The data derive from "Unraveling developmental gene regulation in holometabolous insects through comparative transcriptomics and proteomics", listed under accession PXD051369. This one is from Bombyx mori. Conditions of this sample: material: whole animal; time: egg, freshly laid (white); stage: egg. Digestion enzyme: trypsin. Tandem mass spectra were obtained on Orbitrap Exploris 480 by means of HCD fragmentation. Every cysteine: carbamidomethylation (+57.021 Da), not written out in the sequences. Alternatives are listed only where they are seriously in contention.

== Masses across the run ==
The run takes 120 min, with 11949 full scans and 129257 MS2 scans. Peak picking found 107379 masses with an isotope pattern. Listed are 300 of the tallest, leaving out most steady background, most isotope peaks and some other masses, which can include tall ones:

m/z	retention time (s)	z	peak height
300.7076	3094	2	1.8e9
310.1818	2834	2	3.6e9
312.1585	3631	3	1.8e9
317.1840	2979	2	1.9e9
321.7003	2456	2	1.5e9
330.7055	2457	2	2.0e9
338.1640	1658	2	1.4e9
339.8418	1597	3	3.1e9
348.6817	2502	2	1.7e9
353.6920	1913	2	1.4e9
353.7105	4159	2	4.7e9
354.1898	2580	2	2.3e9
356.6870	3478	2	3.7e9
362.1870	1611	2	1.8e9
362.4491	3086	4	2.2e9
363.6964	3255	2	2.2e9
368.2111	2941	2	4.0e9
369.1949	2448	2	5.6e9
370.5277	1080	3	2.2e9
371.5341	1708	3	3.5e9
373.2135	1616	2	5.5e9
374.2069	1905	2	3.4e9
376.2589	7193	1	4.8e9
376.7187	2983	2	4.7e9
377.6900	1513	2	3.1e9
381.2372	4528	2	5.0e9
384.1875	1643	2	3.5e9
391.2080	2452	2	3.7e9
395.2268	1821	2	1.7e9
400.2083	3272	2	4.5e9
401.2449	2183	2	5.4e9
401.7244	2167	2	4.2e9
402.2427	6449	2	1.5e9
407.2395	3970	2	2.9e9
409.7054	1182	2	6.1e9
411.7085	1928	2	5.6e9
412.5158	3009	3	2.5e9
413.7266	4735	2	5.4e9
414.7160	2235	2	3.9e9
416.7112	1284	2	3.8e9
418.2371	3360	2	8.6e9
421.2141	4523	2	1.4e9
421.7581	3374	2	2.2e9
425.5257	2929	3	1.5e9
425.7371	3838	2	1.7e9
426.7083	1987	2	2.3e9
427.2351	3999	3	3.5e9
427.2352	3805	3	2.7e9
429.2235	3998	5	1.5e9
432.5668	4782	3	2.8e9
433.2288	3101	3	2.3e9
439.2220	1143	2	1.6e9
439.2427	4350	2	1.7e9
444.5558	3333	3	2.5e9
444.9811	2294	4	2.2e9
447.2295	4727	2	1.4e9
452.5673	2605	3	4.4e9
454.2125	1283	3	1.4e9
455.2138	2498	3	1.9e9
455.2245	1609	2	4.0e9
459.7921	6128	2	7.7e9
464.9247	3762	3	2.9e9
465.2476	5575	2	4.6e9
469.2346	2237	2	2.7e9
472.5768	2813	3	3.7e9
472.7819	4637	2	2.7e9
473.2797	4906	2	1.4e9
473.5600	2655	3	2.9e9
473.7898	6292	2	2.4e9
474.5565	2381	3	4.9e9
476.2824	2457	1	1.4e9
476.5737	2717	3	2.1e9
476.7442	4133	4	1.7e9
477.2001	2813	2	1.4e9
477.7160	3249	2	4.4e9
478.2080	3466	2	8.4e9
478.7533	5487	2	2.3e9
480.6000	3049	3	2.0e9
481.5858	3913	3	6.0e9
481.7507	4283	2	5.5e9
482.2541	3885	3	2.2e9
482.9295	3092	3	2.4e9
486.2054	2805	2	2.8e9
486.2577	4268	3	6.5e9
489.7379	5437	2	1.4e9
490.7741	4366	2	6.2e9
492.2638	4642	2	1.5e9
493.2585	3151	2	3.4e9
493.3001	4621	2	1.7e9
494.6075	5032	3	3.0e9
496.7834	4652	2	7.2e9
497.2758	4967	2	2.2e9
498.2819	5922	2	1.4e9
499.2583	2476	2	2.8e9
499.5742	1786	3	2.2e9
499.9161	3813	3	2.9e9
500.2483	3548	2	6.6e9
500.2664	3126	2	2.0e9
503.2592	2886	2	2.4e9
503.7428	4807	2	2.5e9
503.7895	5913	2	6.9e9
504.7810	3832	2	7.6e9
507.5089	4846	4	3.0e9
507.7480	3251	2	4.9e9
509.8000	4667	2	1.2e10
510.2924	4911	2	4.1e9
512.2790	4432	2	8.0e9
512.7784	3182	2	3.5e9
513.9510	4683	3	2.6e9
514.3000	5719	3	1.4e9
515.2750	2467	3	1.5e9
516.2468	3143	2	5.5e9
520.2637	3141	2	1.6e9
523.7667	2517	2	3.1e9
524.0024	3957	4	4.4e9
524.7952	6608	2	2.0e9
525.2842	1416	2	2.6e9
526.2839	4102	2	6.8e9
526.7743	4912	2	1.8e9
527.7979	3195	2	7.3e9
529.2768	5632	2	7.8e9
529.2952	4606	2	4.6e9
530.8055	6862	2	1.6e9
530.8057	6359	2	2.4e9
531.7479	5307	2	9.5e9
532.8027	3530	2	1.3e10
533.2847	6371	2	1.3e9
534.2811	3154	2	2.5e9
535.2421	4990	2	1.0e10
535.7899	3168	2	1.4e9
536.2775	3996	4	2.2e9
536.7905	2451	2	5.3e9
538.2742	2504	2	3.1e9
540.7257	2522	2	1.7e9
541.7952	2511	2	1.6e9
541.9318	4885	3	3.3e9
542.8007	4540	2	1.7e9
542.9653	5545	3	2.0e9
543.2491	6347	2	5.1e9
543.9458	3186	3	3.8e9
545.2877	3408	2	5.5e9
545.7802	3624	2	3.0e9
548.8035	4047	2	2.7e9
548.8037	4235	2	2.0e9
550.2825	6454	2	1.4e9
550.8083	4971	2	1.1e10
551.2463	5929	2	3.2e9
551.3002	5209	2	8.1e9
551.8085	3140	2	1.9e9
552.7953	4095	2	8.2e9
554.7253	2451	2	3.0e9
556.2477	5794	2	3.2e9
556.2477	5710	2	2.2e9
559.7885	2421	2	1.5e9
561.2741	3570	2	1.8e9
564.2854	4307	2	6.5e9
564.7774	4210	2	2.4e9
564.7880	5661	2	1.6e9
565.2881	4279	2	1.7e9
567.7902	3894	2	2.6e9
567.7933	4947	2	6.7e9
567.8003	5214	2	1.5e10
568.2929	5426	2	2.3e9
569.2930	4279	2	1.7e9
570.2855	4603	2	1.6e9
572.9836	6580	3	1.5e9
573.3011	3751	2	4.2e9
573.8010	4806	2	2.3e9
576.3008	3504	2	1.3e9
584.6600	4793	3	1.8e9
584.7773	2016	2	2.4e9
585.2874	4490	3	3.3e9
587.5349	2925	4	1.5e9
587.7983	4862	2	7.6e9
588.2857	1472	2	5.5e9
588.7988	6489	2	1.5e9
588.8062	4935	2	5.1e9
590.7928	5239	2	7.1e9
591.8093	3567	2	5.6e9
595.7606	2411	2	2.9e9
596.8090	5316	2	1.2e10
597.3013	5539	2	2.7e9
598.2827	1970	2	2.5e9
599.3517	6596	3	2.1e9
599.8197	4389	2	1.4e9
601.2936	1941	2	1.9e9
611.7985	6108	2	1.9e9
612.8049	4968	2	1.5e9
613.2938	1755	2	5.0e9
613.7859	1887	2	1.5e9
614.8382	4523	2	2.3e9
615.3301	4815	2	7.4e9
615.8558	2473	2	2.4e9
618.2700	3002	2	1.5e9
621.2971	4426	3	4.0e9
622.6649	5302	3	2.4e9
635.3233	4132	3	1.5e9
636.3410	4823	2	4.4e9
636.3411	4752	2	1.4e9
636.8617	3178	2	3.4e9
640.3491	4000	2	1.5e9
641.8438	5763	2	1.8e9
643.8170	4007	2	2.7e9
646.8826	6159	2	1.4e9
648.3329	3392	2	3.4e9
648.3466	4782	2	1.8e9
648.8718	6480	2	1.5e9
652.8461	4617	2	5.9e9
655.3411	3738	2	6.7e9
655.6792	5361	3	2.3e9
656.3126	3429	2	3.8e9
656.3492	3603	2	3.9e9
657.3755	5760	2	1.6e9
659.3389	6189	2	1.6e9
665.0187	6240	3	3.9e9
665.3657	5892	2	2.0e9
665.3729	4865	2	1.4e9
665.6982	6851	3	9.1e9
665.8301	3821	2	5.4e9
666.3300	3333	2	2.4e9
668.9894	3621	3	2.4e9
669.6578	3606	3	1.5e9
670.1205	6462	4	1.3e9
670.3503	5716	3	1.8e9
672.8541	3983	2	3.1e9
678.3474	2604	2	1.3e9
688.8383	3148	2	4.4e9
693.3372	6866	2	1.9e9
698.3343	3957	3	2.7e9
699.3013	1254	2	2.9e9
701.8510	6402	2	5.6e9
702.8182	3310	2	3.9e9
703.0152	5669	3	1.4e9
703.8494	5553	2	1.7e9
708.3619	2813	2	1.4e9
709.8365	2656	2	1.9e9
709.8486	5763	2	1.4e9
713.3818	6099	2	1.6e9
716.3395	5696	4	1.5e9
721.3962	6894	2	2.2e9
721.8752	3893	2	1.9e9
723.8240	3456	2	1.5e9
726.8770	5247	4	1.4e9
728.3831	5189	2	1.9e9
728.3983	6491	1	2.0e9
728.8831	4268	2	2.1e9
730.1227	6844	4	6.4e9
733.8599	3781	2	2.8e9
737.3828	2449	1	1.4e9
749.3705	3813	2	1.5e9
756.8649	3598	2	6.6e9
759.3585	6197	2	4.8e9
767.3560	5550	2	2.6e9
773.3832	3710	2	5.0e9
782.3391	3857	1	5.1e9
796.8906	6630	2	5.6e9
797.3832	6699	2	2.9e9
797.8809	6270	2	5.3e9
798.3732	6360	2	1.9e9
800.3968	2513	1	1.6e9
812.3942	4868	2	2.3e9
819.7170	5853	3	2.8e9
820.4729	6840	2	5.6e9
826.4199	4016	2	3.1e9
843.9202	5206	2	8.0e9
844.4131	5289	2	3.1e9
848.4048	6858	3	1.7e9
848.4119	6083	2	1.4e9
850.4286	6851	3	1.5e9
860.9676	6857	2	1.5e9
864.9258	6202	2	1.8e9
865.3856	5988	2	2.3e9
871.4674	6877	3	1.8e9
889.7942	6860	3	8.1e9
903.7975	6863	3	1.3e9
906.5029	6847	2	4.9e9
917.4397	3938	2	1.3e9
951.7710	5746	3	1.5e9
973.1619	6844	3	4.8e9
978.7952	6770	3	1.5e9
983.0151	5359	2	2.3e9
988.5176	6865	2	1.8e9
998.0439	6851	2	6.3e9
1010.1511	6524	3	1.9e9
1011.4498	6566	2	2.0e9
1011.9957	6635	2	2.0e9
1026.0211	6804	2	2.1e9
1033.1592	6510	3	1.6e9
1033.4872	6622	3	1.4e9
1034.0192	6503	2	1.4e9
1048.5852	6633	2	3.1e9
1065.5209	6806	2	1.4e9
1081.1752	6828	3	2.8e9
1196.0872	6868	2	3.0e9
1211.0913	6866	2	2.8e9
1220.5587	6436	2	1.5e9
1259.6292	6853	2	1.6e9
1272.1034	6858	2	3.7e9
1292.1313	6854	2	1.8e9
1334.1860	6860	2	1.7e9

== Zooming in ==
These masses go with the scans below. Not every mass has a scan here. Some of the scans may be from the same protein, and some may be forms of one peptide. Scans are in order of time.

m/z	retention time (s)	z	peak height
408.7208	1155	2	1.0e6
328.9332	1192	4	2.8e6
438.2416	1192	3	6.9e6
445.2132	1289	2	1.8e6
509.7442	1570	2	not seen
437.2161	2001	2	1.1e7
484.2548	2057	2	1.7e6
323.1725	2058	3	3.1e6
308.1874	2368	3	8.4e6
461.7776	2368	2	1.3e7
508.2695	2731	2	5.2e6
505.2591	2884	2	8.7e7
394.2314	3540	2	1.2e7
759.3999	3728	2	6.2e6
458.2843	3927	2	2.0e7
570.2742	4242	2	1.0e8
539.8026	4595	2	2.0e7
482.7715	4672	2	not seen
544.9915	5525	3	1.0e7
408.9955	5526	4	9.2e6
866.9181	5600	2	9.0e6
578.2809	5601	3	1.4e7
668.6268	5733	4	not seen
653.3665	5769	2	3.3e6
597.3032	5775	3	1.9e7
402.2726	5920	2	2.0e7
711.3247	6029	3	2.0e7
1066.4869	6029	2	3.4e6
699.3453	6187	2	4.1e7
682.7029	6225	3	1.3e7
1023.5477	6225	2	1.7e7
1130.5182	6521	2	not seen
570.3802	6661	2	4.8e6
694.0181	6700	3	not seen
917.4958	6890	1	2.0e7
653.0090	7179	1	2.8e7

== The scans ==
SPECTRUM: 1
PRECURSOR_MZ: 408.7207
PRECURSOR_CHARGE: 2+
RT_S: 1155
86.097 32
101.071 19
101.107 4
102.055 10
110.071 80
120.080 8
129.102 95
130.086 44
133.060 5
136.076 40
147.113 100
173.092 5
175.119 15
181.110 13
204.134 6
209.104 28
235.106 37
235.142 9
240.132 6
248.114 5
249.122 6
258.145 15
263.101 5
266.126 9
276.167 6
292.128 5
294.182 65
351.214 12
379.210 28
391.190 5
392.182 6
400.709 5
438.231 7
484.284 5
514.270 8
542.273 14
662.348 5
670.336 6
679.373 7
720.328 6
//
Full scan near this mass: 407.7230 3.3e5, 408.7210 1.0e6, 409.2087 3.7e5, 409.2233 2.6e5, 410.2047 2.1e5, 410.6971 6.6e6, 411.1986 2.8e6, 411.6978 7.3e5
Leading candidate: HAGIYQK
Confidence: high
Also possible: none
What each peak is:
m/z 147.11: y_1+ +K
m/z 438.23: y_3+ +YQ
m/z 276.17: y_4++ +I
m/z 679.37: y_6+ +AG
m/z 209.10: b_2+ +HA
m/z 266.13: b_3+ +G
m/z 379.21: b_4+ +I
m/z 542.27: b_5+ +Y
m/z 670.34: b_6+ +Q
m/z 129.10: y_1-H2O+
m/z 130.09: y_1-NH3+
m/z 258.15: y_2-NH3+
m/z 662.35: y_6-NH3+
m/z 248.11: b_3-H2O+
m/z 181.11: a_2+
m/z 351.21: a_4+
m/z 292.13: int(YQ)
m/z 86.10: immonium L/I
m/z 101.07: immonium Q
m/z 101.11: immonium K
m/z 110.07: immonium H
m/z 136.08: immonium Y

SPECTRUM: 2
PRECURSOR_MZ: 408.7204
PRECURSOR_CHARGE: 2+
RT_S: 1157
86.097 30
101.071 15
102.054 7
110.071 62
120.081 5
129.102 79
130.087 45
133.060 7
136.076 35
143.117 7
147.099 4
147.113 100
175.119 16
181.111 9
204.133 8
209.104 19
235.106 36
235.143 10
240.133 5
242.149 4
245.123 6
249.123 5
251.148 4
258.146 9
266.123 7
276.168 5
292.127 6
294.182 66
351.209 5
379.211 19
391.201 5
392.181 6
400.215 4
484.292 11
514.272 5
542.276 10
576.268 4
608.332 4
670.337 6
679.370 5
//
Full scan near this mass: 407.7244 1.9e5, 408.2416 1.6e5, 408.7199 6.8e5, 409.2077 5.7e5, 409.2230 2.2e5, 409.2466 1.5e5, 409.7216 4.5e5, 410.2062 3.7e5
The same precursor as scan 1 and at about the same time. Shared peaks include that scan's b_2+, b_3+, b_4+, b_5+, b_6+, y_1+, y_4++ and y_6+.
Leading candidate: HAGIYQK
Confidence: high
Also possible: none
What each peak is:
m/z 147.11: y_1+ +K
m/z 276.17: y_4++ +IYQ
m/z 608.33: y_5+ +G
m/z 679.37: y_6+ +A
m/z 209.10: b_2+ +HA
m/z 266.12: b_3+ +G
m/z 379.21: b_4+ +I
m/z 542.28: b_5+ +Y
m/z 670.34: b_6+ +Q
m/z 129.10: y_1-H2O+
m/z 130.09: y_1-NH3+
m/z 258.15: y_2-NH3+
m/z 181.11: a_2+
m/z 400.22: p-NH3++
m/z 242.15: int(AGI)
m/z 86.10: immonium L/I
m/z 101.07: immonium Q
m/z 110.07: immonium H
m/z 136.08: immonium Y

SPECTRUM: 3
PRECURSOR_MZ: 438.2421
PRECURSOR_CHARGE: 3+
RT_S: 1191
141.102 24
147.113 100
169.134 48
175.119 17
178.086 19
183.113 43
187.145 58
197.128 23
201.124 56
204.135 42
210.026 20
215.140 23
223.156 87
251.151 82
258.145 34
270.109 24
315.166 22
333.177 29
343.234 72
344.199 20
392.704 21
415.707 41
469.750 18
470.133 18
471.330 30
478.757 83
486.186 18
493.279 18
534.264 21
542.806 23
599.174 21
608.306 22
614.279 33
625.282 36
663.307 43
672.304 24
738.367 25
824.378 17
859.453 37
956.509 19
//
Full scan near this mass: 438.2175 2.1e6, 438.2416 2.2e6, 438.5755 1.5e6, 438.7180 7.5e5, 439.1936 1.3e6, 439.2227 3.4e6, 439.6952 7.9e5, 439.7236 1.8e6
Leading candidate: EVKPGDSEKPVK
Confidence: high
Also possible: none
What each peak is:
m/z 147.11: y_1+ +K
m/z 343.23: y_3+ +PV
m/z 471.33: y_4+ +K
m/z 859.45: y_8+
m/z 956.51: y_9+ +P
m/z 478.76: y_9++
m/z 542.81: y_10++ +K
m/z 469.75: y_9-H2O++
m/z 493.28: b_5-H2O+
m/z 608.31: b_6-H2O+
m/z 824.38: b_8-H2O+
m/z 201.12: a_2+
m/z 270.11: int(PGD)
m/z 486.19: int(PGDSE)
m/z 614.28: int(PGDSEK)

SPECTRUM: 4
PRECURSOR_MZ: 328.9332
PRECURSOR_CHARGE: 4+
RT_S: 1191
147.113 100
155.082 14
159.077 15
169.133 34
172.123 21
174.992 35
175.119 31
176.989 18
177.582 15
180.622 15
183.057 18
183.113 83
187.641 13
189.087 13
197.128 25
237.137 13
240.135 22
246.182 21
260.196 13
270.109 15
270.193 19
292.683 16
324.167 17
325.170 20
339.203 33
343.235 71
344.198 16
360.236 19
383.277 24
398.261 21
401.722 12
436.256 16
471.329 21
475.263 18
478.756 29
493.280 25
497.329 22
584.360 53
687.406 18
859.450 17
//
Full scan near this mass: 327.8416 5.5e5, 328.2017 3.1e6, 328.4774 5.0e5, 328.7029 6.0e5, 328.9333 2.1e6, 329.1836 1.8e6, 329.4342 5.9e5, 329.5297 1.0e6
The same neutral mass as scan 3, in a different charge state and at about the same time. Shared peaks include that scan's y_1+, y_3+, y_4+, y_8+ and y_9++.
Leading candidate: EVKPGDSEKPVK
Confidence: high
Also possible: none
What each peak is:
m/z 147.11: y_1+ +K
m/z 246.18: y_2+ +V
m/z 343.24: y_3+ +P
m/z 172.12: y_3++
m/z 471.33: y_4+ +K
m/z 687.41: y_6+ +SE
m/z 401.72: y_7++ +D
m/z 859.45: y_8+ +G
m/z 478.76: y_9++ +P
m/z 324.17: b_9+++
m/z 339.20: b_3-H2O+
m/z 436.26: b_4-H2O+
m/z 493.28: b_5-H2O+
m/z 270.11: int(PGD)

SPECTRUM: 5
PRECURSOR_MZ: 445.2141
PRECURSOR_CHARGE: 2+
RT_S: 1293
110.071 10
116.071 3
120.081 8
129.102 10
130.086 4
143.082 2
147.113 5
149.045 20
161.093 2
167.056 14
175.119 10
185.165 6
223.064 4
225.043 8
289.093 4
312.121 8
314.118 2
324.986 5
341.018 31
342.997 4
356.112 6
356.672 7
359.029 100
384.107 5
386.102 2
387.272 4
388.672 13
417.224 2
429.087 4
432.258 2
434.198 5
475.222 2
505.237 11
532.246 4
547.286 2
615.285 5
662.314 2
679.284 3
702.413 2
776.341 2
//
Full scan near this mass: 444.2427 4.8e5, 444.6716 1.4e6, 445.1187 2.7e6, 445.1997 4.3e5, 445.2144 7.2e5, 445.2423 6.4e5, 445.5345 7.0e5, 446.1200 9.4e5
Leading candidate: LPM[+15.9949]DNQR
Confidence: fairly high
Also possible: none
What each peak is:
m/z 175.12: y_1+ +R
m/z 417.22: y_3+ +NQ
m/z 532.25: y_4+ +D
m/z 679.28: y_5+ +M[+15.9949]
m/z 776.34: y_6+ +P
m/z 388.67: y_6++
m/z 615.29: y_5-CH4SO+
m/z 356.67: y_6-CH4SO++

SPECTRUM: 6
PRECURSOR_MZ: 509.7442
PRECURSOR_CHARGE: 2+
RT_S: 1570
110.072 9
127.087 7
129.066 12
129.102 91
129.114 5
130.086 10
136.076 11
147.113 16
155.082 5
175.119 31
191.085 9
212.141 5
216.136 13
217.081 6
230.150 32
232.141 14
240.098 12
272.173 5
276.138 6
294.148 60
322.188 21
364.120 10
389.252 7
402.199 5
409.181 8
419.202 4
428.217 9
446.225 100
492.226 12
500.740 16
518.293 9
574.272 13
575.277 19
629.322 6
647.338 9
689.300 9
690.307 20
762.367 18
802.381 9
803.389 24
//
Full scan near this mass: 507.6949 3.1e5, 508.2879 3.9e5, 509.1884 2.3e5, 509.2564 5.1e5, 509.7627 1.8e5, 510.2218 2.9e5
Leading candidate: QQDEETLR
Confidence: fairly high
Also possible: none
What each peak is:
m/z 175.12: y_1+ +R
m/z 389.25: y_3+ +TL
m/z 518.29: y_4+ +E
m/z 647.34: y_5+ +E
m/z 762.37: y_6+ +D
m/z 629.32: y_5-H2O+
m/z 240.10: b_2-NH3+
m/z 500.74: p-H2O++
m/z 129.11: immonium R

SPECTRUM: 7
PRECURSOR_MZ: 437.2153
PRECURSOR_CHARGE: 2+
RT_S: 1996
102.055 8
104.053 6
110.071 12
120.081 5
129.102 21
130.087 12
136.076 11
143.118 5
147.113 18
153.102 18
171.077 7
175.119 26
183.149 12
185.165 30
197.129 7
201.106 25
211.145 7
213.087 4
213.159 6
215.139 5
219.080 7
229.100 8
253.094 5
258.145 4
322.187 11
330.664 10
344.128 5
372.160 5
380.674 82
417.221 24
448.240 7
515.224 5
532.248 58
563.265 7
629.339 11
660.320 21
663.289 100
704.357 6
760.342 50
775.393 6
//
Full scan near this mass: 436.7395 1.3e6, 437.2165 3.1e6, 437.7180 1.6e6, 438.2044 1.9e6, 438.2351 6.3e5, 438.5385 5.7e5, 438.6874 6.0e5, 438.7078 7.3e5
Compared with scan 5, this peptide measures about 16.00 Da lighter. The peaks in common include scan 5's y_1+, y_3+ and y_4+. Shifted by that mass, divided by the ion's charge: scan 5's y_5+ to 663.29, y_6+ to 760.34, y_6++ to 380.67.
Leading candidate: LPMDNQR
Confidence: high
Also possible: none
What each peak is:
m/z 175.12: y_1+ +R
m/z 417.22: y_3+ +NQ
m/z 532.25: y_4+ +D
m/z 663.29: y_5+ +M
m/z 760.34: y_6+ +P
m/z 380.67: y_6++
m/z 211.15: b_2+ +LP
m/z 515.22: y_4-NH3+
m/z 372.16: y_6-NH3++
m/z 183.15: a_2+
m/z 201.11: int(PM-CO)
m/z 229.10: int(PM)
m/z 344.13: int(PMD)
m/z 104.05: immonium M

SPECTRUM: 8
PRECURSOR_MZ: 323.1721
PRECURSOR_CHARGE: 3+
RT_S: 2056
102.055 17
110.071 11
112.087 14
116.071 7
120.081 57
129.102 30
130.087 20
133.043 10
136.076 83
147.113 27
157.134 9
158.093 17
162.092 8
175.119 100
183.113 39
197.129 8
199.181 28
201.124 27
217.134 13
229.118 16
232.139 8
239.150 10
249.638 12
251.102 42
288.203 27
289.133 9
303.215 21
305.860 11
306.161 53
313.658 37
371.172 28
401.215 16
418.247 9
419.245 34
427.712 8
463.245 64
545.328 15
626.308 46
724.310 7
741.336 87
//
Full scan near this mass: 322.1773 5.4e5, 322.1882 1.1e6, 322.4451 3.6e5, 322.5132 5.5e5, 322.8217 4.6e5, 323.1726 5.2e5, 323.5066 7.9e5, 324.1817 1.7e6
Leading candidate: LIDYCKR
Confidence: high
Also possible: none
What each peak is:
m/z 175.12: y_1+ +R
m/z 303.22: y_2+ +K
m/z 463.25: y_3+ +C
m/z 626.31: y_4+ +Y
m/z 313.66: y_4++
m/z 741.34: y_5+ +D
m/z 371.17: y_5++
m/z 427.71: y_6++ +I
m/z 158.09: y_1-NH3+
m/z 724.31: y_5-NH3+
m/z 199.18: a_2+
m/z 201.12: int(ID-CO)
m/z 229.12: int(ID)
m/z 289.13: int(CK)
m/z 112.09: immonium R-NH3
m/z 133.04: immonium C(cam)
m/z 136.08: immonium Y

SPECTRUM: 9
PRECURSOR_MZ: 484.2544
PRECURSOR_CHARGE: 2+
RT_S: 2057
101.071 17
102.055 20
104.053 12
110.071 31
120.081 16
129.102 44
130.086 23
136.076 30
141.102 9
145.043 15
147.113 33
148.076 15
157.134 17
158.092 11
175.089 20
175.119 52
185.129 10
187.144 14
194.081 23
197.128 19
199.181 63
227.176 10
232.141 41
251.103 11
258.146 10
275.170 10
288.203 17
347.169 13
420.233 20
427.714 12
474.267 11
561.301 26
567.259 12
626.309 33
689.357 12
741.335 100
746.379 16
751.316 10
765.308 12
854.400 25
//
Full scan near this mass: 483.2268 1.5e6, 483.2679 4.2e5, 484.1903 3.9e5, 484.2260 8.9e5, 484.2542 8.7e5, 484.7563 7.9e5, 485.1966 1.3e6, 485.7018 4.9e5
The same neutral mass as scan 8, in a different charge state and at about the same time. Recurring here: scan 8's y_1+, y_4+, y_5+ and y_6++.
Leading candidate: LIDYCKR
Confidence: fairly high
Also possible: none
What each peak is:
m/z 175.12: y_1+ +R
m/z 626.31: y_4+ +YCK
m/z 741.34: y_5+ +D
m/z 427.71: y_6++ +I
m/z 227.18: b_2+ +LI
m/z 158.09: y_1-NH3+
m/z 199.18: a_2+
m/z 136.08: immonium Y

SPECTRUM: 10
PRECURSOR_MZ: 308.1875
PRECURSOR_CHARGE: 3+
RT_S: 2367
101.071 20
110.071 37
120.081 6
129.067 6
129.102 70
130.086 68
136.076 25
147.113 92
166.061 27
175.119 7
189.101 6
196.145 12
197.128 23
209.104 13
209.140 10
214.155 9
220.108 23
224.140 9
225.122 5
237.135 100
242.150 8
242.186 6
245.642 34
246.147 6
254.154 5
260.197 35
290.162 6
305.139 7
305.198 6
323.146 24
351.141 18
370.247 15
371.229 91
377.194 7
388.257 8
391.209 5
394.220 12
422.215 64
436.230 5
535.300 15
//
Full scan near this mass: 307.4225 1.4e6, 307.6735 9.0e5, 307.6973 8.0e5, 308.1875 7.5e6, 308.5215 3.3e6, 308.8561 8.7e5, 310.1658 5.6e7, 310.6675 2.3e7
Leading candidate: VHANLQLK
Confidence: high
Also possible: none
What each peak is:
m/z 147.11: y_1+ +K
m/z 260.20: y_2+ +L
m/z 388.26: y_3+ +Q
m/z 237.14: b_2+ +VH
m/z 422.22: b_4+ +AN
m/z 535.30: b_5+ +L
m/z 129.10: y_1-H2O+
m/z 130.09: y_1-NH3+
m/z 242.19: y_2-H2O+
m/z 370.25: y_3-H2O+
m/z 371.23: y_3-NH3+
m/z 290.16: b_3-H2O+
m/z 209.14: a_2+
m/z 394.22: a_4+
m/z 209.10: int(HA)
m/z 214.16: int(LQ-CO)
m/z 242.15: int(LQ)
m/z 323.15: int(HAN)
m/z 436.23: int(HANL)
m/z 101.07: immonium Q
m/z 110.07: immonium H

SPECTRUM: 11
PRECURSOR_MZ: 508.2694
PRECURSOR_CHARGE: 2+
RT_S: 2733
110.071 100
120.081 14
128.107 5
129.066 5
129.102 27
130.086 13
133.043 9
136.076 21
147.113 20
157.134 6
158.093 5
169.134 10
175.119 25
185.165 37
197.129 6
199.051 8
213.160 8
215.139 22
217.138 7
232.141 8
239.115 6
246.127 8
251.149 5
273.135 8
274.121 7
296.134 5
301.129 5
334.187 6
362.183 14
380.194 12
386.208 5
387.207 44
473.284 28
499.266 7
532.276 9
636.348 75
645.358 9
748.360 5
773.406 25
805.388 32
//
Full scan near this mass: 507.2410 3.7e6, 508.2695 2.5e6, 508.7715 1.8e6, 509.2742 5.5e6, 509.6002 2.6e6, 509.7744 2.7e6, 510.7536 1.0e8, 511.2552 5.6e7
Leading candidate: ELHYNLAR
Confidence: medium
Also possible: none
What each peak is:
m/z 175.12: y_1+ +R
m/z 473.28: y_4+ +NLA
m/z 636.35: y_5+ +Y
m/z 773.41: y_6+ +H
m/z 387.21: y_6++
m/z 380.19: b_3+ +ELH
m/z 158.09: y_1-NH3+
m/z 362.18: b_3-H2O+
m/z 215.14: a_2+
m/z 499.27: p-H2O++
m/z 251.15: int(LH)
m/z 273.14: int(HY-CO)
m/z 301.13: int(HY)
m/z 110.07: immonium H
m/z 136.08: immonium Y

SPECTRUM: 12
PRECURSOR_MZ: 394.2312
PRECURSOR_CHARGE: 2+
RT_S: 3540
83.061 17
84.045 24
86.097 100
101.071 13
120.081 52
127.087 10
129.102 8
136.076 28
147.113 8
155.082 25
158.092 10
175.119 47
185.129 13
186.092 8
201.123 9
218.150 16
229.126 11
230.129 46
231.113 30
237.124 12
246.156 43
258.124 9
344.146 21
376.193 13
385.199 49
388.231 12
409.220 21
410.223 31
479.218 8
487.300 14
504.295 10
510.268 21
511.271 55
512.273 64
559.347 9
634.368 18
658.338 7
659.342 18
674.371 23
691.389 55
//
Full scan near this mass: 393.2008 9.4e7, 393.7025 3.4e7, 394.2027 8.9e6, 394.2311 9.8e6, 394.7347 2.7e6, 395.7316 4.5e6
Leading candidate: LDDLLAK
Confidence: fairly high
Also possible: none
What each peak is:
m/z 147.11: y_1+ +K
m/z 218.15: y_2+ +A
m/z 559.35: y_5+ +DLL
m/z 674.37: y_6+ +D
m/z 344.15: b_3+ +LDD
m/z 129.10: y_1-H2O+
m/z 201.12: a_2+
m/z 86.10: immonium L/I

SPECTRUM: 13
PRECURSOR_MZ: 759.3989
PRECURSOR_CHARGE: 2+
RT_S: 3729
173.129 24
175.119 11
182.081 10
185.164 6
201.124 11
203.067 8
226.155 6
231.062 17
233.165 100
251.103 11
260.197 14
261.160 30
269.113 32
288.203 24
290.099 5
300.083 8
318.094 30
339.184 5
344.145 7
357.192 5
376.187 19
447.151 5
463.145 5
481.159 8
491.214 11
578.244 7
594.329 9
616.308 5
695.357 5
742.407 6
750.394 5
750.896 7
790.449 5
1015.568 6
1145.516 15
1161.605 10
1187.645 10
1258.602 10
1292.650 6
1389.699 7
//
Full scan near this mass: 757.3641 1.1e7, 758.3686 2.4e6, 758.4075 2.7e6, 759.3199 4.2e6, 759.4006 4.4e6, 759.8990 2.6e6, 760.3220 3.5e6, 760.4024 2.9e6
Leading candidate: KPMTDDVTGEALIK
Confidence: fairly high
Also possible: none
What each peak is:
m/z 260.20: y_2+ +IK
m/z 1161.61: y_11+
m/z 1292.65: y_12+ +M
m/z 1389.70: y_13+ +P
m/z 695.36: y_13++
m/z 226.16: b_2+ +KP
m/z 357.19: b_3+ +M
m/z 1145.52: b_11+
m/z 1258.60: b_12+ +L
m/z 339.18: b_3-H2O+
m/z 750.39: p-H2O++
m/z 750.90: p-H2O++ isotope

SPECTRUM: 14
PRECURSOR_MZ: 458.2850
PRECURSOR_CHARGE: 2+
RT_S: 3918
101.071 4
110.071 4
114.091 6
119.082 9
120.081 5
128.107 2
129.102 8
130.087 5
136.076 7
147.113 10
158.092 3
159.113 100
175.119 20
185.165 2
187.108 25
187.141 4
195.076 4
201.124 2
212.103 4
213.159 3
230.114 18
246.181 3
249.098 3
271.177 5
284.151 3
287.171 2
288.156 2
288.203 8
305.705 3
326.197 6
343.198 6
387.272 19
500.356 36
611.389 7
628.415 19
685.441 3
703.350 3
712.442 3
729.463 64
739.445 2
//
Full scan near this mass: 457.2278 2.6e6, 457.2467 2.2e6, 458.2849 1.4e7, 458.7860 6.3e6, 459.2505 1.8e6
Leading candidate: SVTQIVLR
Confidence: high
Also possible: none
What each peak is:
m/z 175.12: y_1+ +R
m/z 288.20: y_2+ +L
m/z 387.27: y_3+ +V
m/z 500.36: y_4+ +I
m/z 628.42: y_5+ +Q
m/z 729.46: y_6+ +T
m/z 187.11: b_2+ +SV
m/z 288.16: b_3+ +T
m/z 158.09: y_1-NH3+
m/z 271.18: y_2-NH3+
m/z 611.39: y_5-NH3+
m/z 712.44: y_6-NH3+
m/z 159.11: a_2+
m/z 185.17: int(IV-CO)
m/z 201.12: int(VT)
m/z 212.10: int(TQ-H2O)
m/z 213.16: int(IV)
m/z 230.11: int(TQ)
m/z 343.20: int(TQI)
m/z 101.07: immonium Q

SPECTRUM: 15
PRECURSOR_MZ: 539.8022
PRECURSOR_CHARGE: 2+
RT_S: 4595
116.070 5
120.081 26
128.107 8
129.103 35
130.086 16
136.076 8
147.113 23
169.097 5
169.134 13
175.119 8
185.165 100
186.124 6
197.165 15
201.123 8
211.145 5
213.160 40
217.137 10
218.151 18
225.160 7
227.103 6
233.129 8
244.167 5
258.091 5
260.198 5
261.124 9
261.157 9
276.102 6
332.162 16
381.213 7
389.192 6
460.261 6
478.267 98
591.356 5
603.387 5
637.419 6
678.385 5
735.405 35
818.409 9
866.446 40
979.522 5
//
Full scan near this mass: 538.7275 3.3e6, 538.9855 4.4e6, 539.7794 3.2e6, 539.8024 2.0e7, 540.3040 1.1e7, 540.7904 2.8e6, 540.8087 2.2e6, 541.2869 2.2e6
Leading candidate: VLMGSIPYAK
Confidence: high
Also possible: none
What each peak is:
m/z 147.11: y_1+ +K
m/z 218.15: y_2+ +A
m/z 381.21: y_3+ +Y
m/z 478.27: y_4+ +P
m/z 591.36: y_5+ +I
m/z 678.39: y_6+ +S
m/z 735.41: y_7+ +G
m/z 866.45: y_8+ +M
m/z 979.52: y_9+ +L
m/z 213.16: b_2+ +VL
m/z 129.10: y_1-H2O+
m/z 130.09: y_1-NH3+
m/z 201.12: y_2-NH3+
m/z 185.17: a_2+
m/z 211.15: int(IP)
m/z 233.13: int(PY-CO)
m/z 258.09: int(MGS-H2O)
m/z 261.12: int(PY)
m/z 276.10: int(MGS)
m/z 332.16: int(PYA)
m/z 136.08: immonium Y

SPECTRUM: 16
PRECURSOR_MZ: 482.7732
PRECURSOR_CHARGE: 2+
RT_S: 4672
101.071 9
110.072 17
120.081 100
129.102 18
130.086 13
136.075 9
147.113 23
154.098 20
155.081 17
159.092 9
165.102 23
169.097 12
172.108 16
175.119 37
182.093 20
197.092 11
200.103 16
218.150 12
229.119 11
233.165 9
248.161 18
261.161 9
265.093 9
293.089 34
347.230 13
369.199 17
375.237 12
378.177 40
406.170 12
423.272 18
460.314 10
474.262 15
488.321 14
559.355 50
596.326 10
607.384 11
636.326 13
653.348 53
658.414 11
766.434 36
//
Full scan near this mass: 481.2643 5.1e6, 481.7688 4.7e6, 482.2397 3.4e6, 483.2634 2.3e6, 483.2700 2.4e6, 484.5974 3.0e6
Leading candidate: EDIFIVTK
Confidence: high
Also possible: none
What each peak is:
m/z 147.11: y_1+ +K
m/z 248.16: y_2+ +T
m/z 347.23: y_3+ +V
m/z 460.31: y_4+ +I
m/z 607.38: y_5+ +F
m/z 129.10: y_1-H2O+
m/z 130.09: y_1-NH3+
m/z 474.26: p-NH3++
m/z 120.08: immonium F

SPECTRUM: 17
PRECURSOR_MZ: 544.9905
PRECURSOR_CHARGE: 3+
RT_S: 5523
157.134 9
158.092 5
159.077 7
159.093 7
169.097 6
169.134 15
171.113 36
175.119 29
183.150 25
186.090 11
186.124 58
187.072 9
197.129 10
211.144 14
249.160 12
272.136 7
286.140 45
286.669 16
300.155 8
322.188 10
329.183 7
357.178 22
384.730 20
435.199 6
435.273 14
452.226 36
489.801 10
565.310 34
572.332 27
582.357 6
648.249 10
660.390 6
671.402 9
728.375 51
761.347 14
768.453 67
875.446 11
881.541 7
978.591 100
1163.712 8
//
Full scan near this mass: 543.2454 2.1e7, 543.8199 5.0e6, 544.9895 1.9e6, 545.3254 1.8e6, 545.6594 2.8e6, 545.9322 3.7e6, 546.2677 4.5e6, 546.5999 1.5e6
Leading candidate: GLDAIGKPLPVHLFR
Confidence: high
Also possible: none
What each peak is:
m/z 175.12: y_1+ +R
m/z 322.19: y_2+ +F
m/z 435.27: y_3+ +L
m/z 572.33: y_4+ +H
m/z 286.67: y_4++
m/z 671.40: y_5+ +V
m/z 768.45: y_6+ +P
m/z 384.73: y_6++
m/z 881.54: y_7+ +L
m/z 978.59: y_8+ +P
m/z 489.80: y_8++
m/z 1163.71: y_10+ +GK
m/z 582.36: y_10++
m/z 171.11: b_2+ +GL
m/z 286.14: b_3+ +D
m/z 357.18: b_4+ +A
m/z 158.09: y_1-NH3+
m/z 329.18: a_4+
m/z 159.08: int(DA-CO)
m/z 169.13: int(PV-CO)
m/z 183.15: int(PL-CO)
m/z 186.12: int(GK)
m/z 187.07: int(DA)
m/z 197.13: int(PV)
m/z 211.14: int(PL)
m/z 300.16: int(LDA)

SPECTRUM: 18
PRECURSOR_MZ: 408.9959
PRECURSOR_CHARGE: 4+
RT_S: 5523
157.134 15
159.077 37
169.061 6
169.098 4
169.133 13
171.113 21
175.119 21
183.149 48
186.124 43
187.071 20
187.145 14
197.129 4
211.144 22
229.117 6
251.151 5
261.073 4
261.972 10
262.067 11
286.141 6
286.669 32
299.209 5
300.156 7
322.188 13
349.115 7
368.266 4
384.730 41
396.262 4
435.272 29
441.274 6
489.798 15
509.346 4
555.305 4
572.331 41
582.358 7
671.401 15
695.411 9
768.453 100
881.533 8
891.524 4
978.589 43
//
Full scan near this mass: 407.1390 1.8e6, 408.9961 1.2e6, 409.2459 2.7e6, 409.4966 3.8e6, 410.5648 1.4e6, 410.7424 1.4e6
Same neutral mass as scan 17, at another charge and at about the same time. Shared peaks include that scan's y_4++, y_5+, y_6+, y_6++, y_7+, y_8+, y_8++ and y_10++.
Leading candidate: GLDAIGKPLPVHLFR
Confidence: high
Also possible: none
What each peak is:
m/z 175.12: y_1+ +R
m/z 322.19: y_2+ +F
m/z 435.27: y_3+ +L
m/z 572.33: y_4+ +H
m/z 286.67: y_4++
m/z 671.40: y_5+ +V
m/z 768.45: y_6+ +P
m/z 384.73: y_6++
m/z 881.53: y_7+ +L
m/z 441.27: y_7++
m/z 978.59: y_8+ +P
m/z 489.80: y_8++
m/z 582.36: y_10++ +GK
m/z 171.11: b_2+ +GL
m/z 286.14: b_3+ +D
m/z 555.31: y_4-NH3+
m/z 159.08: int(DA-CO)
m/z 169.13: int(PV-CO)
m/z 183.15: int(PL-CO)
m/z 186.12: int(GK)
m/z 187.07: int(DA)
m/z 197.13: int(PV)
m/z 211.14: int(PL)
m/z 229.12: int(LD)
m/z 251.15: int(HL)
m/z 299.21: int(IGK)
m/z 300.16: int(LDA)
m/z 396.26: int(IGKP)

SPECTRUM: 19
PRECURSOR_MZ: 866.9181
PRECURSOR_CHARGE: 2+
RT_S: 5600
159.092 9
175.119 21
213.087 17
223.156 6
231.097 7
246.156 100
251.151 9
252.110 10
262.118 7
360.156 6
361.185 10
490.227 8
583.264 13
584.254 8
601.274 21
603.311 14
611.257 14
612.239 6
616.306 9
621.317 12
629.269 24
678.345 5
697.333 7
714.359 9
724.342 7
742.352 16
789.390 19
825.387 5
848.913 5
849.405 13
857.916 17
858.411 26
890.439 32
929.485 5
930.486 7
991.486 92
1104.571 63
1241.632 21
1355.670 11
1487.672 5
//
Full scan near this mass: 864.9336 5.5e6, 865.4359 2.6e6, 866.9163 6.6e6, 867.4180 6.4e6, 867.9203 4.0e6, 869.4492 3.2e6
Leading candidate: ETFNHLTTWLEDAR
Confidence: high
Also possible: none
What each peak is:
m/z 175.12: y_1+ +R
m/z 246.16: y_2+ +A
m/z 361.19: y_3+ +D
m/z 490.23: y_4+ +E
m/z 603.31: y_5+ +L
m/z 789.39: y_6+ +W
m/z 890.44: y_7+ +T
m/z 991.49: y_8+ +T
m/z 1104.57: y_9+ +L
m/z 1241.63: y_10+ +H
m/z 621.32: y_10++
m/z 1355.67: y_11+ +N
m/z 678.35: y_11++
m/z 231.10: b_2+ +ET
m/z 629.27: b_5+ +FNH
m/z 742.35: b_6+ +L
m/z 1487.67: b_12+
m/z 213.09: b_2-H2O+
m/z 360.16: b_3-H2O+
m/z 611.26: b_5-H2O+
m/z 612.24: b_5-NH3+
m/z 724.34: b_6-H2O+
m/z 825.39: b_7-H2O+
m/z 601.27: a_5+
m/z 714.36: a_6+
m/z 857.92: p-H2O++
m/z 858.41: p-NH3++
m/z 223.16: int(HL-CO)
m/z 251.15: int(HL)
m/z 252.11: int(NH)
m/z 262.12: int(FN)
m/z 159.09: immonium W

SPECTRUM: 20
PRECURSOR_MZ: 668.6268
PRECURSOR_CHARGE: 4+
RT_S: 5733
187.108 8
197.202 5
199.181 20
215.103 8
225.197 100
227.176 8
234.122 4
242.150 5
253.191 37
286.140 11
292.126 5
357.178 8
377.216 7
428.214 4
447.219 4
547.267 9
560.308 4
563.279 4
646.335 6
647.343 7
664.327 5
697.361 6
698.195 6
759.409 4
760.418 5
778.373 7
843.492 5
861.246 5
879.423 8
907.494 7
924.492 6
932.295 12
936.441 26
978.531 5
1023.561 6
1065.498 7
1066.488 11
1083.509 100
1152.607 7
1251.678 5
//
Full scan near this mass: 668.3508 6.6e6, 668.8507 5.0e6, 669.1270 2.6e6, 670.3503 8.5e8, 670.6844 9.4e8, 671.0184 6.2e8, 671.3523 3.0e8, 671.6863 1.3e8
Leading candidate: ILENGQIKPSVLQVEVNLHLGQDK
Confidence: fairly high
Also possible: none
What each peak is:
m/z 447.22: y_4+
m/z 560.31: y_5+ +L
m/z 697.36: y_6+ +H
m/z 924.49: y_8+ +NL
m/z 1023.56: y_9+ +V
m/z 1152.61: y_10+ +E
m/z 1251.68: y_11+ +V
m/z 227.18: b_2+ +IL
m/z 199.18: a_2+

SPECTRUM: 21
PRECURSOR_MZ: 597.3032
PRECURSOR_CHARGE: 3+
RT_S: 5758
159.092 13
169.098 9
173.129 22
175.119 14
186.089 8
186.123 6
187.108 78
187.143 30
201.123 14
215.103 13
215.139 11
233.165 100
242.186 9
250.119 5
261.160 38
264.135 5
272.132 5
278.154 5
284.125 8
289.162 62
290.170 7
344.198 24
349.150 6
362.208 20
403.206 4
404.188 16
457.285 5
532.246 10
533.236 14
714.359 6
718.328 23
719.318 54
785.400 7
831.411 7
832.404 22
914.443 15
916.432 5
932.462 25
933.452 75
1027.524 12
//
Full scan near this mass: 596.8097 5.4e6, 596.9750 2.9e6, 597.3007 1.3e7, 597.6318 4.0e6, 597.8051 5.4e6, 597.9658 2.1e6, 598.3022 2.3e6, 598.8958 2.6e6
Leading candidate: DVSLANYIEAHEAVMK
Confidence: fairly high
Also possible: none
What each peak is:
m/z 278.15: y_2+ +MK
m/z 714.36: y_6+
m/z 785.40: y_7+ +A
m/z 914.44: y_8+ +E
m/z 1027.52: y_9+ +I
m/z 215.10: b_2+ +DV
m/z 284.13: b_3-H2O+
m/z 187.11: a_2+
Likely interfering peptide: FITLWENNR, charge 2, m/z 596.81; its peaks: y_1+ 175.12, b_2+ 261.16, y_2+ 289.16, b_3+ 362.21, y_3+ 403.21, y_4+ 532.25, y_5+ 718.33, y_6+ 831.41, y_7+ 932.46

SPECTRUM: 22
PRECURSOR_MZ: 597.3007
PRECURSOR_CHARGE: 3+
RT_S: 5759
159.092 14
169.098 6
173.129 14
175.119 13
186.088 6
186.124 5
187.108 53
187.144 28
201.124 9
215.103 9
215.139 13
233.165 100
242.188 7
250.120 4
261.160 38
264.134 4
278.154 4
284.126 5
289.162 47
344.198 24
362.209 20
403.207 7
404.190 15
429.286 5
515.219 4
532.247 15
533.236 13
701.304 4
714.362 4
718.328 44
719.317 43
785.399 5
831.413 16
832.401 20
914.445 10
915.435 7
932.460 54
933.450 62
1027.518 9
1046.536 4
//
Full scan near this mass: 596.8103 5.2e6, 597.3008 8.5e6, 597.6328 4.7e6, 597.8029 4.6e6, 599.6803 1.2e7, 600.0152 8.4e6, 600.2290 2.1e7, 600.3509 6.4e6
Same precursor as scan 21 and at about the same time. Recurring here: scan 21's b_2+, y_2+, y_6+, y_7+, y_8+ and y_9+.
Leading candidate: DVSLANYIEAHEAVMK
Confidence: fairly high
Also possible: none
What each peak is:
m/z 278.15: y_2+ +MK
m/z 714.36: y_6+
m/z 785.40: y_7+ +A
m/z 914.45: y_8+ +E
m/z 1027.52: y_9+ +I
m/z 215.10: b_2+ +DV
m/z 284.13: b_3-H2O+
m/z 187.11: a_2+
Likely interfering peptide: FITLWENNR, charge 2, m/z 596.81; its peaks: y_1+ 175.12, b_2+ 261.16, y_2+ 289.16, b_3+ 362.21, y_3+ 403.21, y_4+ 532.25, y_5+ 718.33, y_6+ 831.41, y_7+ 932.46

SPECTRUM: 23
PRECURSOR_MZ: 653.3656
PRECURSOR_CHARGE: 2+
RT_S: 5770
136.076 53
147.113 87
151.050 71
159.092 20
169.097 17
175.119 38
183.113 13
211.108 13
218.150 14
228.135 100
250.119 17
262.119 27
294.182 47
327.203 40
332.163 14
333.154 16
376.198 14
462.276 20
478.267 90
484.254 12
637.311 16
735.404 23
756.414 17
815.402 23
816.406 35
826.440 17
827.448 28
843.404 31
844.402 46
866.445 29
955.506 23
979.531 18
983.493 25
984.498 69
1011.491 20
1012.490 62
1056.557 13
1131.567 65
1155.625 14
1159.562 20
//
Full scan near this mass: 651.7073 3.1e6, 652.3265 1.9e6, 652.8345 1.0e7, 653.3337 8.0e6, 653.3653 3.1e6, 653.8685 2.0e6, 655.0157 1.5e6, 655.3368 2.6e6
Relative to scan 15, this peptide measures about 227.13 Da heavier. Shared peaks include scan 15's y_1+, y_2+, y_4+, y_7+, y_8+ and y_9+.
Leading candidate: LNVLMGSIPYAK
Confidence: high
Also possible: none
What each peak is:
m/z 147.11: y_1+ +K
m/z 218.15: y_2+ +A
m/z 478.27: y_4+ +PY
m/z 735.40: y_7+ +GSI
m/z 866.45: y_8+ +M
m/z 979.53: y_9+ +L
m/z 228.14: b_2+ +LN
m/z 327.20: b_3+ +V
m/z 211.11: b_2-NH3+
m/z 332.16: int(PYA)
m/z 136.08: immonium Y

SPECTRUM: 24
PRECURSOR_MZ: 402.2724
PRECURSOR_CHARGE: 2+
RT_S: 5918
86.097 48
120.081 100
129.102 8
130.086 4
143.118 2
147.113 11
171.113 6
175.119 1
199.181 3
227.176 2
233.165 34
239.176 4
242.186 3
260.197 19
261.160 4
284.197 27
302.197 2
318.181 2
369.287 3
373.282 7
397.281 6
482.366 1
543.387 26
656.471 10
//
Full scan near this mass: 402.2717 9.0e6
Leading candidate: FLGIILK
Confidence: high
Also possible: none
What each peak is:
m/z 147.11: y_1+ +K
m/z 260.20: y_2+ +L
m/z 373.28: y_3+ +I
m/z 543.39: y_5+ +GI
m/z 656.47: y_6+ +L
m/z 261.16: b_2+ +FL
m/z 318.18: b_3+ +G
m/z 129.10: y_1-H2O+
m/z 130.09: y_1-NH3+
m/z 242.19: y_2-H2O+
m/z 233.17: a_2+
m/z 143.12: int(LG-CO)
m/z 171.11: int(LG)
m/z 199.18: int(II-CO)
m/z 227.18: int(II)
m/z 284.20: int(LGI)
m/z 397.28: int(LGII)
m/z 86.10: immonium L/I
m/z 120.08: immonium F

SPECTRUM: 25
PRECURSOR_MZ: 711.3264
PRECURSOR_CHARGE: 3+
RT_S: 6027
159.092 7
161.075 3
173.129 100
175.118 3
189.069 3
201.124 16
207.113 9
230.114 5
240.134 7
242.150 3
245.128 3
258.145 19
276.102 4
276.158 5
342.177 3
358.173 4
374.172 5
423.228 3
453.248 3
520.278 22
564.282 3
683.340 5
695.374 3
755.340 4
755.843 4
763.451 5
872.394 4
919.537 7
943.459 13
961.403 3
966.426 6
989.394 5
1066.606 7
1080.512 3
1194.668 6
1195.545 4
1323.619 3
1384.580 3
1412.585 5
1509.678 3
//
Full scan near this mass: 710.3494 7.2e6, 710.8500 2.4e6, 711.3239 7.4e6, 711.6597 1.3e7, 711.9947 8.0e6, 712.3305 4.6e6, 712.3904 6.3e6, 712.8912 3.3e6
Leading candidate: TVGMSFWQDHPYYPFEK
Confidence: high
Also possible: none
What each peak is:
m/z 276.16: y_2+ +EK
m/z 423.23: y_3+ +F
m/z 520.28: y_4+ +P
m/z 683.34: y_5+ +Y
m/z 342.18: y_5++
m/z 943.46: y_7+ +PY
m/z 1080.51: y_8+ +H
m/z 1195.55: y_9+ +D
m/z 1509.68: y_11+ +WQ
m/z 755.34: y_11++
m/z 872.39: y_13++ +SF
m/z 966.43: y_15++ +GM
m/z 201.12: b_2+ +TV
m/z 258.15: b_3+ +G
m/z 240.13: b_3-H2O+
m/z 173.13: a_2+
m/z 161.08: int(GM-CO)
m/z 189.07: int(GM)
m/z 245.13: int(PF)
m/z 276.10: int(GMS)
m/z 374.17: int(PFE)
m/z 159.09: immonium W
m/z 755.84: y_11++ isotope

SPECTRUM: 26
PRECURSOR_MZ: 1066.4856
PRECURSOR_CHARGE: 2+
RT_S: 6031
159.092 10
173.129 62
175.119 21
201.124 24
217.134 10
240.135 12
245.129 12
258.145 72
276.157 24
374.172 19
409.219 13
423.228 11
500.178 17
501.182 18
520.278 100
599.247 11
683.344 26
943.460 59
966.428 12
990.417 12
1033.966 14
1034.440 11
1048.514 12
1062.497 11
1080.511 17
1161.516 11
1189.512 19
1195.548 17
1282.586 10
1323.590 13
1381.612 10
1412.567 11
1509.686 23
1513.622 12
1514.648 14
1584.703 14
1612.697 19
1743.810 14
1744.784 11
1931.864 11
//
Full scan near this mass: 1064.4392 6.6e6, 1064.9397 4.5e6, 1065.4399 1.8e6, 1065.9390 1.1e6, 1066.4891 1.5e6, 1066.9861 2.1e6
The same neutral mass as scan 25, at another charge and at about the same time. Recurring here: scan 25's y_3+, y_4+, y_5+, y_7+, y_8+, y_9+, y_11+ and y_15++.
Leading candidate: TVGMSFWQDHPYYPFEK
Confidence: high
Also possible: none
What each peak is:
m/z 276.16: y_2+ +EK
m/z 423.23: y_3+ +F
m/z 520.28: y_4+ +P
m/z 683.34: y_5+ +Y
m/z 943.46: y_7+ +PY
m/z 1080.51: y_8+ +H
m/z 1195.55: y_9+ +D
m/z 1509.69: y_11+ +WQ
m/z 1931.86: y_15+
m/z 966.43: y_15++
m/z 201.12: b_2+ +TV
m/z 258.15: b_3+ +G
m/z 1189.51: b_10+
m/z 1612.70: b_13+ +PYY
m/z 1062.50: y_8-H2O+
m/z 240.14: b_3-H2O+
m/z 1034.44: b_9-H2O+
m/z 173.13: a_2+
m/z 1161.52: a_10+
m/z 1584.70: a_13+
m/z 217.13: int(PF-CO)
m/z 245.13: int(PF)
m/z 374.17: int(PFE)
m/z 159.09: immonium W

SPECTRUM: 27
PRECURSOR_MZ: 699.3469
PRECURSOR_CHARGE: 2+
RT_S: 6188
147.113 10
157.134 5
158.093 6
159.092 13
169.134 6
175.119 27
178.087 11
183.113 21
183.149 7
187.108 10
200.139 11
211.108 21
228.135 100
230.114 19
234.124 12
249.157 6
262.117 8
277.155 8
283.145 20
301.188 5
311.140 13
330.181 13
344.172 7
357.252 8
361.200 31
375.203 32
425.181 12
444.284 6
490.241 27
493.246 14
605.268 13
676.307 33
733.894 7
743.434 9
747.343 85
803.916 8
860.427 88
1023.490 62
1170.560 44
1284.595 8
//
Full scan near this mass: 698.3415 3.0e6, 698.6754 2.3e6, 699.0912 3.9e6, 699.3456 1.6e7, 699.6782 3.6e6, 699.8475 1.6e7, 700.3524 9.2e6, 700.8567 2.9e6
Leading candidate: LNFYLAADEWR
Confidence: high
Also possible: none
What each peak is:
m/z 175.12: y_1+ +R
m/z 361.20: y_2+ +W
m/z 490.24: y_3+ +E
m/z 605.27: y_4+ +D
m/z 676.31: y_5+ +A
m/z 747.34: y_6+ +A
m/z 860.43: y_7+ +L
m/z 1023.49: y_8+ +Y
m/z 1170.56: y_9+ +F
m/z 1284.60: y_10+ +N
m/z 228.14: b_2+ +LN
m/z 375.20: b_3+ +F
m/z 158.09: y_1-NH3+
m/z 344.17: y_2-NH3+
m/z 211.11: b_2-NH3+
m/z 200.14: a_2+
m/z 234.12: int(NF-CO)
m/z 262.12: int(NF)
m/z 277.16: int(YL)
m/z 283.15: int(FY-CO)
m/z 311.14: int(FY)
m/z 425.18: int(NFY)
m/z 159.09: immonium W

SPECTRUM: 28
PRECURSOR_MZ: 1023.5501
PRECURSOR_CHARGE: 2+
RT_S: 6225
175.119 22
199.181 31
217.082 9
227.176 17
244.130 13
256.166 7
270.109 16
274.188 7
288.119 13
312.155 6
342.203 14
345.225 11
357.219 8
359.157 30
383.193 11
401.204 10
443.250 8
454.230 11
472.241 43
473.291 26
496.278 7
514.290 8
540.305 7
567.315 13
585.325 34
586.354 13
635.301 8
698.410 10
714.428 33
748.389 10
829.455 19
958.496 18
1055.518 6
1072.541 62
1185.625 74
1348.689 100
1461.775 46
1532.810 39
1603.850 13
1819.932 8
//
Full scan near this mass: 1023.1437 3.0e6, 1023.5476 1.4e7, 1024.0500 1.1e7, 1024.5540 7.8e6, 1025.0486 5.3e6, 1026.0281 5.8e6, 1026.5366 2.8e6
Leading candidate: LIDTAALYLNEDQIGAAVR
Confidence: high
Also possible: none
What each peak is:
m/z 175.12: y_1+ +R
m/z 274.19: y_2+ +V
m/z 345.23: y_3+ +A
m/z 714.43: y_7+
m/z 829.46: y_8+ +D
m/z 958.50: y_9+ +E
m/z 1072.54: y_10+ +N
m/z 1185.63: y_11+ +L
m/z 1348.69: y_12+ +Y
m/z 1461.78: y_13+ +L
m/z 1532.81: y_14+ +A
m/z 1603.85: y_15+ +A
m/z 1819.93: y_17+ +DT
m/z 227.18: b_2+ +LI
m/z 342.20: b_3+ +D
m/z 443.25: b_4+ +T
m/z 514.29: b_5+ +A
m/z 585.33: b_6+ +A
m/z 698.41: b_7+ +L
m/z 1055.52: y_10-NH3+
m/z 496.28: b_5-H2O+
m/z 567.32: b_6-H2O+
m/z 199.18: a_2+
m/z 217.08: int(DT)
m/z 244.13: int(TAA)
m/z 256.17: int(AAL)
m/z 270.11: int(DTA-H2O)
m/z 288.12: int(DTA)
m/z 359.16: int(DTAA)
m/z 401.20: int(IDTA)

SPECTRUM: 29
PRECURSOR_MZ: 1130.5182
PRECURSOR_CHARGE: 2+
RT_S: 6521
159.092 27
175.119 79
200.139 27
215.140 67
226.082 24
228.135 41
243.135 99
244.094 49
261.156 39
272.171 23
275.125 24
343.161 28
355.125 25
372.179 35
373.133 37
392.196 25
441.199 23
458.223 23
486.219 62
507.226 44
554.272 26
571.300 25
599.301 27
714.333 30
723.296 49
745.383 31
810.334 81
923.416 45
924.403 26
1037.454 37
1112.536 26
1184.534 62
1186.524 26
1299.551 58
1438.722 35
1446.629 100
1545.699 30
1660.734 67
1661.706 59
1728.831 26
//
Leading candidate: IEENIDVFDFNLSSEDMNK selected as M+1
Confidence: high
Also possible: none
What each peak is:
m/z 261.16: y_2+ +NK
m/z 392.20: y_3+ +M
m/z 507.23: y_4+ +D
m/z 723.30: y_6+ +SE
m/z 810.33: y_7+ +S
m/z 923.42: y_8+ +L
m/z 1037.45: y_9+ +N
m/z 1184.53: y_10+ +F
m/z 1299.55: y_11+ +D
m/z 1446.63: y_12+ +F
m/z 1545.70: y_13+ +V
m/z 1660.73: y_14+ +D
m/z 243.14: b_2+ +IE
m/z 372.18: b_3+ +E
m/z 486.22: b_4+ +N
m/z 599.30: b_5+ +I
m/z 714.33: b_6+ +D
m/z 215.14: a_2+
m/z 458.22: a_4+
m/z 200.14: int(NI-CO)
m/z 226.08: int(EN-H2O)
m/z 228.14: int(NI)
m/z 244.09: int(EN)
m/z 343.16: int(NID)

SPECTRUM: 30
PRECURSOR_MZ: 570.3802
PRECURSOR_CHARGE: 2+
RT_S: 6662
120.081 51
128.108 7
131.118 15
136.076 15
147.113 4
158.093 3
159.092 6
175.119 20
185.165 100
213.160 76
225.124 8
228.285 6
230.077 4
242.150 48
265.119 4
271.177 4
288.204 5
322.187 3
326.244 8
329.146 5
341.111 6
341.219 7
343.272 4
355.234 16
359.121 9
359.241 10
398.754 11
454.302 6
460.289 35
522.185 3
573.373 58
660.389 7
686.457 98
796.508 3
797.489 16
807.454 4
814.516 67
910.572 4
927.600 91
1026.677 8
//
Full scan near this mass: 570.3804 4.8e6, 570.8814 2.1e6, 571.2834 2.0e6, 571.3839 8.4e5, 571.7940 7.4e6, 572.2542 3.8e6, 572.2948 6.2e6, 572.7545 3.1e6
Leading candidate: LVLQLITALR
Confidence: high
Also possible: none
What each peak is:
m/z 175.12: y_1+ +R
m/z 288.20: y_2+ +L
m/z 359.24: y_3+ +A
m/z 460.29: y_4+ +T
m/z 573.37: y_5+ +I
m/z 686.46: y_6+ +L
m/z 814.52: y_7+ +Q
m/z 927.60: y_8+ +L
m/z 1026.68: y_9+ +V
m/z 213.16: b_2+ +LV
m/z 326.24: b_3+ +L
m/z 454.30: b_4+ +Q
m/z 158.09: y_1-NH3+
m/z 271.18: y_2-NH3+
m/z 796.51: y_7-H2O+
m/z 797.49: y_7-NH3+
m/z 398.75: y_7-H2O++
m/z 910.57: y_8-NH3+
m/z 185.17: a_2+
m/z 242.15: int(LQ)
m/z 341.22: int(VLQ)
m/z 355.23: int(LQL)

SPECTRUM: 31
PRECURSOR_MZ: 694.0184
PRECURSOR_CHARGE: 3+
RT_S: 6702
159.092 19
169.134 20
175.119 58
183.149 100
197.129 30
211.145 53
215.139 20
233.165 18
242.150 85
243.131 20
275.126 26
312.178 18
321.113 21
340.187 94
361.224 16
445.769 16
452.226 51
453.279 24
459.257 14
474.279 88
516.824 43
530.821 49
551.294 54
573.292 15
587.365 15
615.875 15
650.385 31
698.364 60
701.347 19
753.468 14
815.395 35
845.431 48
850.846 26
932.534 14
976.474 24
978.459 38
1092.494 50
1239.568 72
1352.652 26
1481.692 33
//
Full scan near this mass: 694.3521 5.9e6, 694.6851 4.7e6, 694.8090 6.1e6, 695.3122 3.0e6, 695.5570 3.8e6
Leading candidate: AGLFPIEIFNYNQNFHR
Confidence: high
Also possible: none
What each peak is:
m/z 175.12: y_1+ +R
m/z 312.18: y_2+ +H
m/z 573.29: y_4+ +NF
m/z 701.35: y_5+ +Q
m/z 815.40: y_6+ +N
m/z 978.46: y_7+ +Y
m/z 1092.49: y_8+ +N
m/z 1239.57: y_9+ +F
m/z 1352.65: y_10+ +I
m/z 1481.69: y_11+ +E
m/z 242.15: b_3+ +AGL
m/z 340.19: int(PIE)

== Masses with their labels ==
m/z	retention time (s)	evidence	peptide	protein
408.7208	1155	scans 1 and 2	HAGIYQK	Angiotensin-converting enzyme (A0A8R2LUS0)
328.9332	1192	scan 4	EVKPGDSEKPVK	NADP-dependent oxidoreductase domain-containing protein (A0A8R2M1B2)
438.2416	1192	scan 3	EVKPGDSEKPVK	NADP-dependent oxidoreductase domain-containing protein (A0A8R2M1B2)
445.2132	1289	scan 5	LPM[+15.9949]DNQR	NADP-dependent oxidoreductase domain-containing protein (A0A8R2M1B2)
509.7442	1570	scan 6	QQDEETLR	Angiotensin-converting enzyme (A0A8R2LUS0)
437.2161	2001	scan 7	LPMDNQR	NADP-dependent oxidoreductase domain-containing protein (A0A8R2M1B2)
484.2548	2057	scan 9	LIDYCKR	NADP-dependent oxidoreductase domain-containing protein (A0A8R2M1B2)
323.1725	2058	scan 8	LIDYCKR	NADP-dependent oxidoreductase domain-containing protein (A0A8R2M1B2)
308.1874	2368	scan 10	VHANLQLK	Angiotensin-converting enzyme (A0A8R2LUS0)
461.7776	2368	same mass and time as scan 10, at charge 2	VHANLQLK	Angiotensin-converting enzyme (A0A8R2LUS0)
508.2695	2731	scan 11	ELHYNLAR (uncertain)	Angiotensin-converting enzyme (A0A8R2LUS0), if the peptide is right
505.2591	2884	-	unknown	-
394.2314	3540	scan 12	LDDLLAK	Adenylate kinase (D2Y062)
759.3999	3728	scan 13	KPMTDDVTGEALIK	Adenylate kinase (D2Y062)
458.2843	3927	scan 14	SVTQIVLR	NADP-dependent oxidoreductase domain-containing protein (A0A8R2M1B2)
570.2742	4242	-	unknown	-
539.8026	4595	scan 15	VLMGSIPYAK	Angiotensin-converting enzyme (A0A8R2LUS0)
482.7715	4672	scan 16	EDIFIVTK	NADP-dependent oxidoreductase domain-containing protein (A0A8R2M1B2)
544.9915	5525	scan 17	GLDAIGKPLPVHLFR	Angiotensin-converting enzyme (A0A8R2LUS0)
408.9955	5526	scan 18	GLDAIGKPLPVHLFR	Angiotensin-converting enzyme (A0A8R2LUS0)
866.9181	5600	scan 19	ETFNHLTTWLEDAR	Ras-related protein Rab-2A (A0A8R2C9I4)
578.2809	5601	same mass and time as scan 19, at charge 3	ETFNHLTTWLEDAR	Ras-related protein Rab-2A (A0A8R2C9I4)
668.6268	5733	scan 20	ILENGQIKPSVLQVEVNLHLGQDK	NADP-dependent oxidoreductase domain-containing protein (A0A8R2M1B2)
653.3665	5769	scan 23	LNVLMGSIPYAK	Angiotensin-converting enzyme (A0A8R2LUS0)
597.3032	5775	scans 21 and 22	DVSLANYIEAHEAVMK	Angiotensin-converting enzyme (A0A8R2LUS0)
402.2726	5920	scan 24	FLGIILK	Angiotensin-converting enzyme (A0A8R2LUS0)
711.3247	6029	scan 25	TVGMSFWQDHPYYPFEK	NADP-dependent oxidoreductase domain-containing protein (A0A8R2M1B2)
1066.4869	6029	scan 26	TVGMSFWQDHPYYPFEK	NADP-dependent oxidoreductase domain-containing protein (A0A8R2M1B2)
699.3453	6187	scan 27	LNFYLAADEWR	Angiotensin-converting enzyme (A0A8R2LUS0)
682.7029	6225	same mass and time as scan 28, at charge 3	LIDTAALYLNEDQIGAAVR	NADP-dependent oxidoreductase domain-containing protein (A0A8R2M1B2)
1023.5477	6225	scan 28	LIDTAALYLNEDQIGAAVR	NADP-dependent oxidoreductase domain-containing protein (A0A8R2M1B2)
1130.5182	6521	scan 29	IEENIDVFDFNLSSEDMNK selected as M+1	NADP-dependent oxidoreductase domain-containing protein (A0A8R2M1B2)
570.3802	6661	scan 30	LVLQLITALR	Angiotensin-converting enzyme (A0A8R2LUS0)
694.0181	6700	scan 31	AGLFPIEIFNYNQNFHR	Angiotensin-converting enzyme (A0A8R2LUS0)
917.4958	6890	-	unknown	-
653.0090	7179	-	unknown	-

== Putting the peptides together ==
- Scans 1, 2, 6, 10, 15, 17, 18, 21, 22, 23, 24, 27, 30 and 31: 11 peptides of Angiotensin-converting enzyme (A0A8R2LUS0). These scans cover residues 162-169, 246-260, 278-292, 349-364, 411-437, 442-464 and 502-508 of its 718 residues. Scan 11 may belong here too.
- Scans 3, 4, 5, 7, 8, 9, 14, 16, 20, 25, 26, 28 and 29: 9 peptides of NADP-dependent oxidoreductase domain-containing protein (A0A8R2M1B2). These scans cover residues 54-65, 74-92, 99-113, 186-216, 255-262, 281-299 and 309-325 of its 338 residues.
- Scans 12 and 13: 2 peptides of Adenylate kinase (100329147, D2Y062). These scans cover residues 114-120 and 164-177 of its 242 residues.